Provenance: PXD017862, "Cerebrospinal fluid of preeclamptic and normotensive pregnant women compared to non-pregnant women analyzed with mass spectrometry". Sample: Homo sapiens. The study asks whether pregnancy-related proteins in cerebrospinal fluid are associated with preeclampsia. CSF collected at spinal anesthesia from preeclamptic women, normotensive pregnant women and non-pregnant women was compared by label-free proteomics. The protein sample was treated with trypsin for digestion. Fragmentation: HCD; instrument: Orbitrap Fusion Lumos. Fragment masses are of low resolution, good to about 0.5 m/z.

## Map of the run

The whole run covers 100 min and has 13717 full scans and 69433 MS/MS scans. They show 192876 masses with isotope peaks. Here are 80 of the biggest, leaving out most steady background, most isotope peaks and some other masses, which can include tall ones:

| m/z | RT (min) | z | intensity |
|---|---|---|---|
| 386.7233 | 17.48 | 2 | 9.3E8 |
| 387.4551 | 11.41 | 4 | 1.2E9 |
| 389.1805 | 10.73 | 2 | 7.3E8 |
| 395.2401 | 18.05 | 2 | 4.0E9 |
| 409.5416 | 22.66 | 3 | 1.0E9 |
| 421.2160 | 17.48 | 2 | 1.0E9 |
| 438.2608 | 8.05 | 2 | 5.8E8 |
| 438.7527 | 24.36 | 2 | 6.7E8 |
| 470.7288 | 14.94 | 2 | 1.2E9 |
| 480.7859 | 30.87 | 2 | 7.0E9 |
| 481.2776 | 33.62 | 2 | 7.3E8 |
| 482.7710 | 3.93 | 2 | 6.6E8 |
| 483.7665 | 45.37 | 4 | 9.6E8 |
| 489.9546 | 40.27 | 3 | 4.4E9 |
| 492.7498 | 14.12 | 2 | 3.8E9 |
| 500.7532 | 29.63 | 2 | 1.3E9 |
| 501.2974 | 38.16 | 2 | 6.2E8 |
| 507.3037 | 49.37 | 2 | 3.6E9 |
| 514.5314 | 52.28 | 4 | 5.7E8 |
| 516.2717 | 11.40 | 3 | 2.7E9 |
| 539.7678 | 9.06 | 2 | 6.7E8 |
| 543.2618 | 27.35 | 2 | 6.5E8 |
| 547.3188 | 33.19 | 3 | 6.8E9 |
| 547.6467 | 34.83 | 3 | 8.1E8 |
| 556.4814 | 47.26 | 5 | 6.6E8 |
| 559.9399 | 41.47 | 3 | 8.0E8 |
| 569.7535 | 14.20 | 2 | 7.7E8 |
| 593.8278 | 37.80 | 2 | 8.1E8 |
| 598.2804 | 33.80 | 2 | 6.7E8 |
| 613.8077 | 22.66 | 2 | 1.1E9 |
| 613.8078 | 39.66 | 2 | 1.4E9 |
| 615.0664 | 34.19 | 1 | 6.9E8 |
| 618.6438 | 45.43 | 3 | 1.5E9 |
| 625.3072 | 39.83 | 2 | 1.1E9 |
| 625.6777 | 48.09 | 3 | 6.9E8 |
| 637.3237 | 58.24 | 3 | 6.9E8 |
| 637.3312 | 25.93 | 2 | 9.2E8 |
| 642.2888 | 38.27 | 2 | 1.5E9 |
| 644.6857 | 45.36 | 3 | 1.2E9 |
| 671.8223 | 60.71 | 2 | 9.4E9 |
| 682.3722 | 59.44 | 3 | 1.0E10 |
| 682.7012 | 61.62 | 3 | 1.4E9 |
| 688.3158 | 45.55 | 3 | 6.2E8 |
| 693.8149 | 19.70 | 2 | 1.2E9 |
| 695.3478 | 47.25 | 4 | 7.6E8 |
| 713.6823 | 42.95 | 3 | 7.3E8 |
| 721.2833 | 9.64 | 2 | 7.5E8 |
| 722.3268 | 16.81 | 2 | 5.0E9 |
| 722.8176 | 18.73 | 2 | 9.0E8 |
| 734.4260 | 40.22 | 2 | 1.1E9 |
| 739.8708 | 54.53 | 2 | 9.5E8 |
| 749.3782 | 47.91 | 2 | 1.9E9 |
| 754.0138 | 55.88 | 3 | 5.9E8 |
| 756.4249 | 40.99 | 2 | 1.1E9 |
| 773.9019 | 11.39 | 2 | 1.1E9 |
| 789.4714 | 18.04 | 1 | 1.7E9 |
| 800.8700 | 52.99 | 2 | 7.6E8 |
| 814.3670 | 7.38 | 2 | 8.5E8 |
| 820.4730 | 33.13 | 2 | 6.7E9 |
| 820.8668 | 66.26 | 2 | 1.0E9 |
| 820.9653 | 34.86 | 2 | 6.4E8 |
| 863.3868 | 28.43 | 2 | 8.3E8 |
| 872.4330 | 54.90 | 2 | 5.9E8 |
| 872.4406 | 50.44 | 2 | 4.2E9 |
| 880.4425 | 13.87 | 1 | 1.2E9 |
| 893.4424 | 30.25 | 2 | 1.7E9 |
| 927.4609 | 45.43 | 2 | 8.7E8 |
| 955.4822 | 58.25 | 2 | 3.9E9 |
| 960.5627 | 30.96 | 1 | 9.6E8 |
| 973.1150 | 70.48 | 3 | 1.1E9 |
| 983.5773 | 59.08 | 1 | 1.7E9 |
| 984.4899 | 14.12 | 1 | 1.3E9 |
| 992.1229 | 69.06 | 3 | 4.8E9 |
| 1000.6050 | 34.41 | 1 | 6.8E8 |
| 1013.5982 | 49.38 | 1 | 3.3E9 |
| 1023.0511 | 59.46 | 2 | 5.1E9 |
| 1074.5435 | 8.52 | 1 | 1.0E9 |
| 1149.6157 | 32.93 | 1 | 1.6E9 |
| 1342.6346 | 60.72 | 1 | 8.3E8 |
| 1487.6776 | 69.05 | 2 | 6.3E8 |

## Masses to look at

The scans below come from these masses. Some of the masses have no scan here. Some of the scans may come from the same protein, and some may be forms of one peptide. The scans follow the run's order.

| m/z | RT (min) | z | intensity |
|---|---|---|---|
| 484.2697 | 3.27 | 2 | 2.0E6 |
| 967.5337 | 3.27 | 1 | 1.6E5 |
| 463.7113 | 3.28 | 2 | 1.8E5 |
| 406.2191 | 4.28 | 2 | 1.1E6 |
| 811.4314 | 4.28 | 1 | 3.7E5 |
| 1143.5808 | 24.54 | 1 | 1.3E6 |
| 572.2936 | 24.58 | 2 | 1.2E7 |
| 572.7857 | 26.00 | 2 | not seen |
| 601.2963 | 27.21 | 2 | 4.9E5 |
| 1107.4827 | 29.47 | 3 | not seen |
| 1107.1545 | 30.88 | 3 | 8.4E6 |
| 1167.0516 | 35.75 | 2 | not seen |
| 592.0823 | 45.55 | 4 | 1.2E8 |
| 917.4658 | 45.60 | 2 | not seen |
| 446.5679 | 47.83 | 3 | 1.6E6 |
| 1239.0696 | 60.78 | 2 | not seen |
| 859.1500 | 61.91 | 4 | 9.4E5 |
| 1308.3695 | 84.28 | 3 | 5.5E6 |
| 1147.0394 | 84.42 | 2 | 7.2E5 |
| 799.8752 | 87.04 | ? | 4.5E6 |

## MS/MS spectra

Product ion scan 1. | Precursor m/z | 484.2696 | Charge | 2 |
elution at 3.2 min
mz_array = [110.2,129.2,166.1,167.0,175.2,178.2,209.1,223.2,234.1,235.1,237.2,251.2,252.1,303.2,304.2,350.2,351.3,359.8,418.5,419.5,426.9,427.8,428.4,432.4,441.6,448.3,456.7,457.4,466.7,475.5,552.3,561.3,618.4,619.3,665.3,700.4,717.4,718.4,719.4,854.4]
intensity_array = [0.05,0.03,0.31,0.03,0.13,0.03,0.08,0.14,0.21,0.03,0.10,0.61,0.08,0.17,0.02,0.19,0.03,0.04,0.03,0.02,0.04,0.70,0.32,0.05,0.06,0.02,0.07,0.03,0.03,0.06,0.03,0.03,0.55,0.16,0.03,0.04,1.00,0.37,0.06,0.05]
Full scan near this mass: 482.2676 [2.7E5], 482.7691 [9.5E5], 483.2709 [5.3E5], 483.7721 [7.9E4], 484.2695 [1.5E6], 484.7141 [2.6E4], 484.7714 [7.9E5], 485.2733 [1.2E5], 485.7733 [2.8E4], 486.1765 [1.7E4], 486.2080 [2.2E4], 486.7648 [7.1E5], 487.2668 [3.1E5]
First choice: IHVGEEKR
Probability: 99%
Next best: nothing close
Explained peaks:
717.4 y6
427.8 y7 2+
251.2 b2
618.4 y5
718.4 y6 13C
350.2 b3
303.2 y2
619.3 y5 13C
223.2 a2
175.2 y1
475.5 parent-H2O 2+
110.2 Imm-H
854.4 y7
432.4 y3
700.4 y6-NH3
665.3 b6
351.3 b3 13C
561.3 y4

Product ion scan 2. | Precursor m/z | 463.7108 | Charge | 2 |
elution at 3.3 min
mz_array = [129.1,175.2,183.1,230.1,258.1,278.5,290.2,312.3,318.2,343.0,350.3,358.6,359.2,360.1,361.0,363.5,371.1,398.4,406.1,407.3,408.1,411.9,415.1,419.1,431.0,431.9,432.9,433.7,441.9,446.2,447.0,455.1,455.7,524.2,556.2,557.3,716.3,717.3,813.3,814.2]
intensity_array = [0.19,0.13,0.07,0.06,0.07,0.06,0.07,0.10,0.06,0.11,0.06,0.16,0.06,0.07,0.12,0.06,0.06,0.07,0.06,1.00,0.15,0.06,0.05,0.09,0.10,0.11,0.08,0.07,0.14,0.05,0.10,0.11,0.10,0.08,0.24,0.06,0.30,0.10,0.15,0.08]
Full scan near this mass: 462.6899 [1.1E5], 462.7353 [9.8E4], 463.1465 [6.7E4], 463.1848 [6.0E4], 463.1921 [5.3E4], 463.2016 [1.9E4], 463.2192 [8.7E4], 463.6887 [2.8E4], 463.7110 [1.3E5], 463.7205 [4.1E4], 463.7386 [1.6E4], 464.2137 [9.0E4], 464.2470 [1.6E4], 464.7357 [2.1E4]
First choice: LPC[Carbamidomethyl]HEN[Deamidated]R
Probability: 99%
Next best: nothing close
Explained peaks:
407.3 y6 2+
716.3 y5
556.2 y4
358.6 y5 2+
813.3 y6
175.2 y1
717.3 y5 13C
419.1 y3
814.2 y6 13C
183.1 a2
290.2 y2
557.3 y4 13C
371.1 b3

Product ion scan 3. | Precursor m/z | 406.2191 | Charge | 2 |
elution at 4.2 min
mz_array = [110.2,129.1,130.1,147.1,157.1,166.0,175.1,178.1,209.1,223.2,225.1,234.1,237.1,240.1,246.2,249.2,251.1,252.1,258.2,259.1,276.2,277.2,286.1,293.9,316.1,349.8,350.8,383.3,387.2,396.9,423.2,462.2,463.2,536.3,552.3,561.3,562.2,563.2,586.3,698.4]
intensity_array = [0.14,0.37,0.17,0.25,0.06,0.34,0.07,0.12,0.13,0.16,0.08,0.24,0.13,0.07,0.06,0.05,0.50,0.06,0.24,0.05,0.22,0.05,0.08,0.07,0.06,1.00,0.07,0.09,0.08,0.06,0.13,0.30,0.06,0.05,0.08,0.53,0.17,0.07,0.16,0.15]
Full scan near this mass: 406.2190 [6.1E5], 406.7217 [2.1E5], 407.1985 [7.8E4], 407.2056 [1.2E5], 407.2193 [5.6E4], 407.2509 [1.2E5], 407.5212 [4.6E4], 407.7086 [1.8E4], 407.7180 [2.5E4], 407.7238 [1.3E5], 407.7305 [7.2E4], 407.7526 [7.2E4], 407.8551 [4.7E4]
Relative to scan 1, the neutral mass is about 156.10 Da lighter. The peaks in common include scan 1's b2. Moved by the same mass: that scan's y2 to 147.1 (y1 here), y3 to 276.2 (y2 here), y5 to 462.2 (y4 here), y6 to 561.3 (y5 here), y7 to 698.4 (y6 here).
First choice: IHVGEEK
Probability: 99%
Next best: nothing close
Explained peaks:
349.8 y6 2+
561.3 y5
251.1 b2
129.1 y1-H2O
462.2 y4
147.1 y1
234.1 b2-NH3
258.2 y2-H2O
276.2 y2
562.2 y5 13C
223.2 a2
698.4 y6
387.2 y3-H2O
463.2 y4 13C
536.3 b5

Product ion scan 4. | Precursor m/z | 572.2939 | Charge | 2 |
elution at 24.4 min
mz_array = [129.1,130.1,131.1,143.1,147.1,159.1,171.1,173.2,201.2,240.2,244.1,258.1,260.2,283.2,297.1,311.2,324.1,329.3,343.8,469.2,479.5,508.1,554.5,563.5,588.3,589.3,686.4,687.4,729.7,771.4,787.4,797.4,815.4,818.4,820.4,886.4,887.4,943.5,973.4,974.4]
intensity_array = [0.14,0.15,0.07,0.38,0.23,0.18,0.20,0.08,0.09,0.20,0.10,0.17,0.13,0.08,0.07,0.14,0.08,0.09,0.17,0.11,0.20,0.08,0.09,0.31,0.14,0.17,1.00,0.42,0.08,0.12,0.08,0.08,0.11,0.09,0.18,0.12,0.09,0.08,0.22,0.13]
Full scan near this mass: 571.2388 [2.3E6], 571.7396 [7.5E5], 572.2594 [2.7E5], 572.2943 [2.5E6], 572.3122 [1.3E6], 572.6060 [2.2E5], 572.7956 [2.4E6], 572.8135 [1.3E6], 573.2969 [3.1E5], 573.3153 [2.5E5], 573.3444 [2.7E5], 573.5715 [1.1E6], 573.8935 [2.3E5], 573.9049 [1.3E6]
First choice: GLSAEPGWQAK
Probability: 99%
Next best: nothing close
Explained peaks:
686.4 y6
687.4 y6 13C
143.1 a2
563.5 parent-H2O 2+
147.1 y1
973.4 y9
171.1 b2
240.2 b3-H2O
159.1 Imm-W
589.3 y5
258.1 b3
343.8 y6 2+
130.1 y1-NH3
311.2 b4-H2O
129.1 y1-H2O
974.4 y9 13C
886.4 y8
815.4 y7
329.3 b4
797.4 y7-H2O

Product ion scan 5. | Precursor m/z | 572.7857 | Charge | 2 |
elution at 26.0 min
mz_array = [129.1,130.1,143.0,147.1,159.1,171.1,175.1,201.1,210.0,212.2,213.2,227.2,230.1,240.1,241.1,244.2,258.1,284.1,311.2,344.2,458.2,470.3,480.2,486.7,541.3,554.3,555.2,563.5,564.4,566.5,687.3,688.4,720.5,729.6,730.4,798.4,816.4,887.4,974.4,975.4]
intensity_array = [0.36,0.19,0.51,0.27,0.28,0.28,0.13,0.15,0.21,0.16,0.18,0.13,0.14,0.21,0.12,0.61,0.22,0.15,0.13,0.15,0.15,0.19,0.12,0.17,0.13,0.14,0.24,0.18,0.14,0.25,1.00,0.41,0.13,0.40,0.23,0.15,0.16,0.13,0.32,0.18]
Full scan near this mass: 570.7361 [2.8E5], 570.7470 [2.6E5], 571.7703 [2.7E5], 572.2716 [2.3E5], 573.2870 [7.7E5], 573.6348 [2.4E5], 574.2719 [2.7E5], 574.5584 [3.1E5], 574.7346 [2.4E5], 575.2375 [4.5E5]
Against scan 4, the neutral mass is about 0.98 Da heavier. Shared peaks include scan 4's b2, b3, y1 and y6 2+.
First choice: GLSAEPGWQ[Deamidated]AK
Probability: 75%
Next best: anything else 25%
Explained peaks:
687.3 y6
143.0 a2
688.4 y6 13C
129.1 y1-H2O
974.4 y9
159.1 Imm-W
171.1 b2
147.1 y1
555.2 b6
258.1 b3
240.1 b3-H2O
975.4 y9 13C
816.4 y7
344.2 y6 2+
458.2 b5
201.1 y2-NH3
798.4 b8
230.1 a3
887.4 y8
311.2 b4-H2O

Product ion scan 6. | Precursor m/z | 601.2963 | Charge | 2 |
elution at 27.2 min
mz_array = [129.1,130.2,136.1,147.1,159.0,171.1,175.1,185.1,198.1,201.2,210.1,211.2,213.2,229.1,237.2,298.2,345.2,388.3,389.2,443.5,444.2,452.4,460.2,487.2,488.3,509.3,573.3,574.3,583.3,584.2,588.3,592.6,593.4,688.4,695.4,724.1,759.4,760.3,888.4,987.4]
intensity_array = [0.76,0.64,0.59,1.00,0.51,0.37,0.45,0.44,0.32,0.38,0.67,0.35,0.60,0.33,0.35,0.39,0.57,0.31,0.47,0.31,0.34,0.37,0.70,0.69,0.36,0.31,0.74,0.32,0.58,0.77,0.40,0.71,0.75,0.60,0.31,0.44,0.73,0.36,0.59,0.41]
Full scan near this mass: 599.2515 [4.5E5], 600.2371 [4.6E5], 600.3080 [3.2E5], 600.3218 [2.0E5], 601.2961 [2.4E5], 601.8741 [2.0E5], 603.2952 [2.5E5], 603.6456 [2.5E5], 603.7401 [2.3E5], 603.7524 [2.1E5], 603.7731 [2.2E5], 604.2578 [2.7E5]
First choice: not identified

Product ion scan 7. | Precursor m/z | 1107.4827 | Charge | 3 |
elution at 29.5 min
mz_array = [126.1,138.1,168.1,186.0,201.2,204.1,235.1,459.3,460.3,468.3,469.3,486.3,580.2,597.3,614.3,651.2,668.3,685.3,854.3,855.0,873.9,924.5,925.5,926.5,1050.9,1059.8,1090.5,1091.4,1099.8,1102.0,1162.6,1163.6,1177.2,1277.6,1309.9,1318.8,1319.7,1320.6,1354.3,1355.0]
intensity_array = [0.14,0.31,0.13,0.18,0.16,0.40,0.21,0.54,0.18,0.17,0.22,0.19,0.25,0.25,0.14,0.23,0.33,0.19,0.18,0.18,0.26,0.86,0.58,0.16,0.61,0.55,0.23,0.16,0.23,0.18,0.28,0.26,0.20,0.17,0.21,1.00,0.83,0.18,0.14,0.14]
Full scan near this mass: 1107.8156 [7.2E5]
First choice: AEGNNQAPGEEEEEEEEATN[Deamidated]THPPASLPSQK
Probability: 60%
Next best: AEGNNQAPGEEEEEEEEATNTHPPASLPSQ[Deamidated]K 15%; anything else 25%
Explained peaks, assuming the first:
1318.8 y24 2+
924.5 y9
925.5 y9 13C
459.3 y4
668.3 b7-NH3
138.1 y2 2+
1162.6 y11
1163.6 y11 13C
597.3 b6-NH3
1177.2 y21 2+
486.3 b5
685.3 b7
460.3 y4 13C
854.3 y16 2+
1277.6 y12
468.3 b5-H2O
201.2 b2
614.3 b6
1354.3 y25 2+

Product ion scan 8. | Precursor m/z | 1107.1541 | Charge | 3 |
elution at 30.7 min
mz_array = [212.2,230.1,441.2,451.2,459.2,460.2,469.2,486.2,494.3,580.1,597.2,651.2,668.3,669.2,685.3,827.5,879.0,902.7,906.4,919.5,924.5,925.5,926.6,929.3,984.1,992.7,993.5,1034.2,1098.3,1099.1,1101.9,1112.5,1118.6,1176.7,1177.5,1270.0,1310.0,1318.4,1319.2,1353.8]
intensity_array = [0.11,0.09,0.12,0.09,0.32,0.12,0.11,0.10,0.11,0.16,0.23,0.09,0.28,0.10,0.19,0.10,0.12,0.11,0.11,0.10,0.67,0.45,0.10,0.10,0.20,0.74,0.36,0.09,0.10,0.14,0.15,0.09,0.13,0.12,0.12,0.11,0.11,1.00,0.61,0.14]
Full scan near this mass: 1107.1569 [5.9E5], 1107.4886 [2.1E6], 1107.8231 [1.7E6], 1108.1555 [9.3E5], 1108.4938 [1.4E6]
First choice: AEGNNQAPGEEEEEEEEATNTHPPASLPSQK
Probability: 90%
Next best: nothing close
Explained peaks:
1318.4 y24 2+
924.5 y9
925.5 y9 13C
459.2 y4
668.3 b7-NH3
597.2 b6-NH3
685.3 b7
1353.8 y25 2+
441.2 y4-H2O
1176.7 y21 2+
460.2 y4 13C
469.2 b5-NH3
1270.0 y23 2+
902.7 y25 3+
827.5 y8
486.2 b5
669.2 b7-NH3 13C
230.1 a3 or y4 2+

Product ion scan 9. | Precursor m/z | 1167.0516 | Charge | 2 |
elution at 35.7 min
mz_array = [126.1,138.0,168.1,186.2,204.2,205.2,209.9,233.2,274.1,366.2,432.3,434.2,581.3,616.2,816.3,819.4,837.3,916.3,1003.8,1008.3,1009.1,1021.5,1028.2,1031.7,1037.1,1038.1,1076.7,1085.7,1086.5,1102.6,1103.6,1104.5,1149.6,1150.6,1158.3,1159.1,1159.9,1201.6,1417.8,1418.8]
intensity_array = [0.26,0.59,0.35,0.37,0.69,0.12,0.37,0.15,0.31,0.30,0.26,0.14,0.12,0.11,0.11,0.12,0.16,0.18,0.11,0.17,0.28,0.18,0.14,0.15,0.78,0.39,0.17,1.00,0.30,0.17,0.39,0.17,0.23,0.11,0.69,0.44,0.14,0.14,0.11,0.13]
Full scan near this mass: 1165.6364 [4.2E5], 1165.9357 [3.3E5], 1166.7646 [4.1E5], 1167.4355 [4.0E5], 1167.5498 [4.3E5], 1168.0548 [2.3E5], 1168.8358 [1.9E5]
First choice: YPGPQ[Deamidated]AEGDSEGLSQGLVDREK
Probability: 75%
Next best: anything else 25%
Explained peaks:
1085.7 y21 2+
1037.1 y20 2+
1158.3 parent-H2O 2+
432.3 y3
916.3 b9
1076.7 y21-H2O 2+
1031.7 y9
233.2 a2
1201.6 y11
1028.2 y20-H2O 2+
816.3 y7
1417.8 y13

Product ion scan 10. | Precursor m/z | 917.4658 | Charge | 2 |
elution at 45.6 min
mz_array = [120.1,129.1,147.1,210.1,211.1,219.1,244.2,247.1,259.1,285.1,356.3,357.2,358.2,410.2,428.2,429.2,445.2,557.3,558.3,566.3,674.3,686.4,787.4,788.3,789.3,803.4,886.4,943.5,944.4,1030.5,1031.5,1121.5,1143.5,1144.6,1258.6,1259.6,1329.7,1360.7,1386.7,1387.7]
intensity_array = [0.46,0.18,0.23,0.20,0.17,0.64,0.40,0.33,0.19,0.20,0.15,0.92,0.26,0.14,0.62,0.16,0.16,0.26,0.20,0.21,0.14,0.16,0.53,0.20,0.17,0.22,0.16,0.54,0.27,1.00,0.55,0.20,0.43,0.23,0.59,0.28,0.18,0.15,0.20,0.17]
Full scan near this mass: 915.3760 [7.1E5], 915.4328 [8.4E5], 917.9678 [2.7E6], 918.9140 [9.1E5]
First choice: VFSNGADLSGVTEEAPLK
Probability: 99%
Next best: nothing close
Explained peaks:
1030.5 y10
357.2 y3
219.1 a2
428.2 y4
1258.6 y12
1031.5 y10 13C
943.5 y9
787.4 y7
120.1 Imm-F
1143.5 y11
247.1 b2
1259.6 y12 13C
944.4 y9 13C
358.2 y3 13C
557.3 y5
147.1 y1
1144.6 y11 13C
788.3 y7 13C
1386.7 y14
129.1 y1-H2O
1329.7 y13
1387.7 y14 13C
686.4 y6
429.2 y4 13C
886.4 y8
410.2 y4-H2O
674.3 b7-NH3

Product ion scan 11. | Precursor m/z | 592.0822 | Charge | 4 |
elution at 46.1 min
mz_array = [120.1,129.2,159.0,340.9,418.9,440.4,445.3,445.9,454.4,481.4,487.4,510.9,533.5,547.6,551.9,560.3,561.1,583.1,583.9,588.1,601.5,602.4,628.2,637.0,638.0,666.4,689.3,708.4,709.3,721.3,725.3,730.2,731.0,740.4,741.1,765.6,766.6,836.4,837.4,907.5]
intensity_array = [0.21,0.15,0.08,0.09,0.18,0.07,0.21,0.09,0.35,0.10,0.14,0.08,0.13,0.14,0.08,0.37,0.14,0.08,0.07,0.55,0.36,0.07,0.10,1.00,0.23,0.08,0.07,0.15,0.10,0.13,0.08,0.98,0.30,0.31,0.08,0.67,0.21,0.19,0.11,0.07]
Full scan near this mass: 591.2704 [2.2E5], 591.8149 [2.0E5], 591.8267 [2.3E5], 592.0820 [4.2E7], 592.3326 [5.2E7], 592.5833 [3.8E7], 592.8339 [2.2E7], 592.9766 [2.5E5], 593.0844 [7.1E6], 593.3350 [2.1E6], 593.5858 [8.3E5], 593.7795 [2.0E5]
First choice: KISEGNGFGSLAALVVHVEPALR isolated at M+1
Probability: 30%
Next best: anything else 70%
Explained peaks:
120.1 Imm-F
487.4 a5
445.9 b9 2+
666.4 y6-H2O
440.4 b4-H2O

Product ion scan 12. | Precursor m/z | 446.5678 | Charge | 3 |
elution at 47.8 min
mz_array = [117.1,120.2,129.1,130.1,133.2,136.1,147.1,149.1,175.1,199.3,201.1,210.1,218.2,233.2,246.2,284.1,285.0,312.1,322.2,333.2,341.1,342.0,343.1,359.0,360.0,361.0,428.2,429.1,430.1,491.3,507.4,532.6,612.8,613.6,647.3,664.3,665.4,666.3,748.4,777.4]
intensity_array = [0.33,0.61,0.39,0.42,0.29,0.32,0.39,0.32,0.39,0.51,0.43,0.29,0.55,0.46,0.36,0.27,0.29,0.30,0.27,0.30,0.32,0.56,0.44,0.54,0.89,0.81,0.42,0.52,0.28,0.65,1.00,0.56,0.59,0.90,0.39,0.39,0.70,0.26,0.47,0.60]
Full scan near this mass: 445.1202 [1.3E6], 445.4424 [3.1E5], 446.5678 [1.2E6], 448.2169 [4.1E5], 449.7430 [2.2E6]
First choice: LFRDDTVC[Carbamidomethyl]LAK
Probability: 99%
Next best: nothing close
Explained peaks:
491.3 y4
120.2 Imm-F
612.8 y10 2+
218.2 y2
748.4 b6
233.2 a2
129.1 y1-H2O
147.1 y1
647.3 b5

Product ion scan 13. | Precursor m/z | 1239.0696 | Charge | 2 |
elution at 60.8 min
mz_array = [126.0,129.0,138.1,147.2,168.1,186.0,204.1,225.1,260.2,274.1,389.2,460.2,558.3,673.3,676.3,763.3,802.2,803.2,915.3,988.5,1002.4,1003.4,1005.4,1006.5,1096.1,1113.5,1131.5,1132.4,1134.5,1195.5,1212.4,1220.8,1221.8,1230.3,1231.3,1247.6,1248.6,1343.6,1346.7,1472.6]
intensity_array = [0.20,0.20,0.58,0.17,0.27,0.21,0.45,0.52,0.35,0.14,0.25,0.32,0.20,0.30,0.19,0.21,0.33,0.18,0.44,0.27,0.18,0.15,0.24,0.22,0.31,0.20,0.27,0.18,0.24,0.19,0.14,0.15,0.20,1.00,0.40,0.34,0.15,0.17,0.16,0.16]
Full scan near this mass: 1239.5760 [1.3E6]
First choice: HSGFEDELSEVLENQSSQ[Deamidated]AELK
Probability: 95%
Next best: nothing close
Explained peaks:
1230.3 parent-H2O 2+
225.1 b2
915.3 b8
260.2 y2
1247.6 y11
802.2 b7
460.2 y4
673.3 b6
1131.5 b10
389.2 y3
1134.5 y10
1005.4 y9
763.3 y7
129.0 y1-H2O
558.3 b5
1113.5 b10-H2O
676.3 y6
803.2 b7 13C
1132.4 b10 13C
1002.4 b9
1343.6 b12
147.2 y1
1346.7 y12
1472.6 b13
1248.6 y11 13C
1212.4 b11-H2O

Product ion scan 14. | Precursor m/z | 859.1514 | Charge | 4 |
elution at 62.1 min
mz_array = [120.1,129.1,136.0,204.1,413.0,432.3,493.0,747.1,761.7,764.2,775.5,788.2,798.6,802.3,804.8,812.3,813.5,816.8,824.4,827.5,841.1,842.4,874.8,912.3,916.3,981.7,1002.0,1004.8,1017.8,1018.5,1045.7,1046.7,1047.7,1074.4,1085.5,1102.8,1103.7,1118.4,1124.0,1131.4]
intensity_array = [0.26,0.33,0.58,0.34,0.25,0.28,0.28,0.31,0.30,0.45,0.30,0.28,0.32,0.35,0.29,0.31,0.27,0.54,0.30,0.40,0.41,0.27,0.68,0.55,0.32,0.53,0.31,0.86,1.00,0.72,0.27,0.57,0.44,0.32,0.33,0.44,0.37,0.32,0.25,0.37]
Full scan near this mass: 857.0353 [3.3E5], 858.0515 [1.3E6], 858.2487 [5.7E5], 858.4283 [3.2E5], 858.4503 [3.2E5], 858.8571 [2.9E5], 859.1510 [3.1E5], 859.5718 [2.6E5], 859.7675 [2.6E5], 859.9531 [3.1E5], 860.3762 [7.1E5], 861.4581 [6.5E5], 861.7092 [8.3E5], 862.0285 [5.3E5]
First choice: HSGFEDELSEVLENQSSQ[Deamidated]AELKEAVEEPSSK
Probability: 40%
Next best: HSGFEDELSEVLENQ[Deamidated]SSQAELKEAVEEPSSK 25%; HSGFEDELSEVLEN[Deamidated]QSSQAELKEAVEEPSSK 20%; anything else 15%
Explained peaks, assuming the first:
816.8 y15 2+
981.7 y18 2+
1102.8 y20 2+
1131.4 b10
802.3 b7
129.1 y1-H2O
775.5 y7
120.1 Imm-F

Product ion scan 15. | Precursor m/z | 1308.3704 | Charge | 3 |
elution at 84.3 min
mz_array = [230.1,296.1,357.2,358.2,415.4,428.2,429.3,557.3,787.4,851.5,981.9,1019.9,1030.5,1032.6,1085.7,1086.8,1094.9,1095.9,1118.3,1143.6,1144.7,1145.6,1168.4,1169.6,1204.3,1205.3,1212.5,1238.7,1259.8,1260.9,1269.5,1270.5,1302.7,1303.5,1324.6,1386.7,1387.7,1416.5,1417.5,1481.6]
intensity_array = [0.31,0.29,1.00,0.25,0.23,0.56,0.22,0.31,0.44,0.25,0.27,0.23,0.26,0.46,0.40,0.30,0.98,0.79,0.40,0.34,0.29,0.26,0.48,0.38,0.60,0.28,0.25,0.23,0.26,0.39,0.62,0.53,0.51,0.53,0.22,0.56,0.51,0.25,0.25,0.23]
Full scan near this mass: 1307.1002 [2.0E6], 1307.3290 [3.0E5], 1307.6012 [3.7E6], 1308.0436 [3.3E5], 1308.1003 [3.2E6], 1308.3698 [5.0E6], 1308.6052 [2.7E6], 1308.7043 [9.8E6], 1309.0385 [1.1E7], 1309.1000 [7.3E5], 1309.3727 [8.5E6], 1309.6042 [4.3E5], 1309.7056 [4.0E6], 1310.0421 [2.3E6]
Relative to scan 10, this peptide measures about 2089.17 Da heavier. Shared peaks include scan 10's y3, y4, y5, y7, y10, y11 and y14.
First choice: LSITGTYDLKSVLGQLGITKVFSN[Deamidated]GADLSGVTEEAPLK
Probability: 65%
Next best: anything else 35%
Explained peaks:
357.2 y3
1094.9 b21 2+
1269.5 b24 2+
1204.3 y35 3+
428.2 y4
1386.7 y14
1302.7 parent-H2O 3+
1387.7 y14 13C
1168.4 b22 2+
1032.6 y20 2+
787.4 y7
1085.7 b21-H2O 2+
1143.6 y11
557.3 y5
1144.7 y11 13C
981.9 y19 2+
1030.5 y10
1259.8 b37 3+
851.5 b8
358.2 y3 13C
1416.5 y28 2+
415.4 b4
429.3 y4 13C
1324.6 b26-H2O 2+ or b26-NH3 2+

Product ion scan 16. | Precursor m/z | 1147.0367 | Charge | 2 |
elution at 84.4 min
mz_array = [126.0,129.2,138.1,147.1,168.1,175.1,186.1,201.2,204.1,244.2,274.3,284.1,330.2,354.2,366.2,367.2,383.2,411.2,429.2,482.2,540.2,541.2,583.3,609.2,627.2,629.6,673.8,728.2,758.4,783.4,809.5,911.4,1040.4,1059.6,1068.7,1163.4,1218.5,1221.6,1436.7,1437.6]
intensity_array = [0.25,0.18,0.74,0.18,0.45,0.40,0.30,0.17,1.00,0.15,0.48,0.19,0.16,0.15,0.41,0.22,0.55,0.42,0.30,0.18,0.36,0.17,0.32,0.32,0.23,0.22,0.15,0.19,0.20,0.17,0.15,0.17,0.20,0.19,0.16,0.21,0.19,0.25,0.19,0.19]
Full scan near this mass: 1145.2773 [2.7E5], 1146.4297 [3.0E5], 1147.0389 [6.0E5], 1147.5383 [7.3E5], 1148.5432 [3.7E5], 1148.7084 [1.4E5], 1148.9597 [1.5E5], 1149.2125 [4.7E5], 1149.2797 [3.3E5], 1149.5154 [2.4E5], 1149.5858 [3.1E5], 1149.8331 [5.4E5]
First choice: EPCVESLVSQYFQTVTDYGK
Probability: 99%
Next best: nothing close
Explained peaks:
204.1 y2
411.2 b4-H2O
540.2 b5-H2O
583.3 y5
186.1 y2-H2O
429.2 b4
1221.6 y10
627.2 b6-H2O
367.2 y3
758.4 b7
1040.4 y9-H2O
1436.7 y12
1437.6 y12 13C
1218.5 b11-NH3
482.2 y4
147.1 y1
129.2 y1-H2O
911.4 y8
783.4 y7
541.2 b5-H2O 13C
330.2 b3

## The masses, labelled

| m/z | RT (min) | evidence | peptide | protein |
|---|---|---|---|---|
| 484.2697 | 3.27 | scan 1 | IHVGEEKR | SEZ6L |
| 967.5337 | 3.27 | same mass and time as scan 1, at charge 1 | IHVGEEKR | SEZ6L |
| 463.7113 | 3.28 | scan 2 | LPC[Carbamidomethyl]HEN[Deamidated]R | FBLN1 |
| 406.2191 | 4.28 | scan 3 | IHVGEEK | SEZ6L |
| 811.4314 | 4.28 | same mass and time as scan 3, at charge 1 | IHVGEEK | SEZ6L |
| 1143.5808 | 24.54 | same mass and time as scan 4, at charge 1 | GLSAEPGWQAK | CHGA |
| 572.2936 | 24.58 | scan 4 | GLSAEPGWQAK | CHGA |
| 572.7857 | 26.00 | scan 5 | GLSAEPGWQ[Deamidated]AK (uncertain) | CHGA, if the peptide is right |
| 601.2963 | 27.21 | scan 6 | unknown | - |
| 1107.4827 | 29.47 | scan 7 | AEGNNQAPGEEEEEEEEATN[Deamidated]THPPASLPSQK (uncertain) | CHGA, if the peptide is right |
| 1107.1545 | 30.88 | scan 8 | AEGNNQAPGEEEEEEEEATNTHPPASLPSQK | CHGA |
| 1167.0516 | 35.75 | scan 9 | YPGPQ[Deamidated]AEGDSEGLSQGLVDREK (uncertain) | CHGA, if the peptide is right |
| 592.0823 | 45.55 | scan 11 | KISEGNGFGSLAALVVHVEPALR isolated at M+1 (only a guess) | FAT2, if the peptide is right |
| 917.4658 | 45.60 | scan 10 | VFSNGADLSGVTEEAPLK | SERPINA1 |
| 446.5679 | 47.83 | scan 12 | LFRDDTVC[Carbamidomethyl]LAK | TF |
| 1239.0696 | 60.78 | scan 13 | HSGFEDELSEVLENQSSQ[Deamidated]AELK | CHGA |
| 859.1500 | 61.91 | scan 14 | HSGFEDELSEVLENQSSQ[Deamidated]AELKEAVEEPSSK (site uncertain) | CHGA |
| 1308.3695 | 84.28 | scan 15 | LSITGTYDLKSVLGQLGITKVFSN[Deamidated]GADLSGVTEEAPLK (uncertain) | SERPINA1, if the peptide is right |
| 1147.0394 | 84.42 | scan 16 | EPCVESLVSQYFQTVTDYGK | APOA2 |
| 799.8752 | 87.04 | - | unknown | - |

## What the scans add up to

- Scans 1 and 3: 2 peptides of Seizure 6-like protein (SEZ6L, Q9BYH1). These scans cover residues 658-665 of its 1024 residues.
- Scans 4, 8, 13 and 14: 4 peptides of Chromogranin-A (CHGA, P10645). These scans cover residues 97-127, 163-193 and 216-226 of its 457 residues. Scans 5, 7 and 9 may belong here too.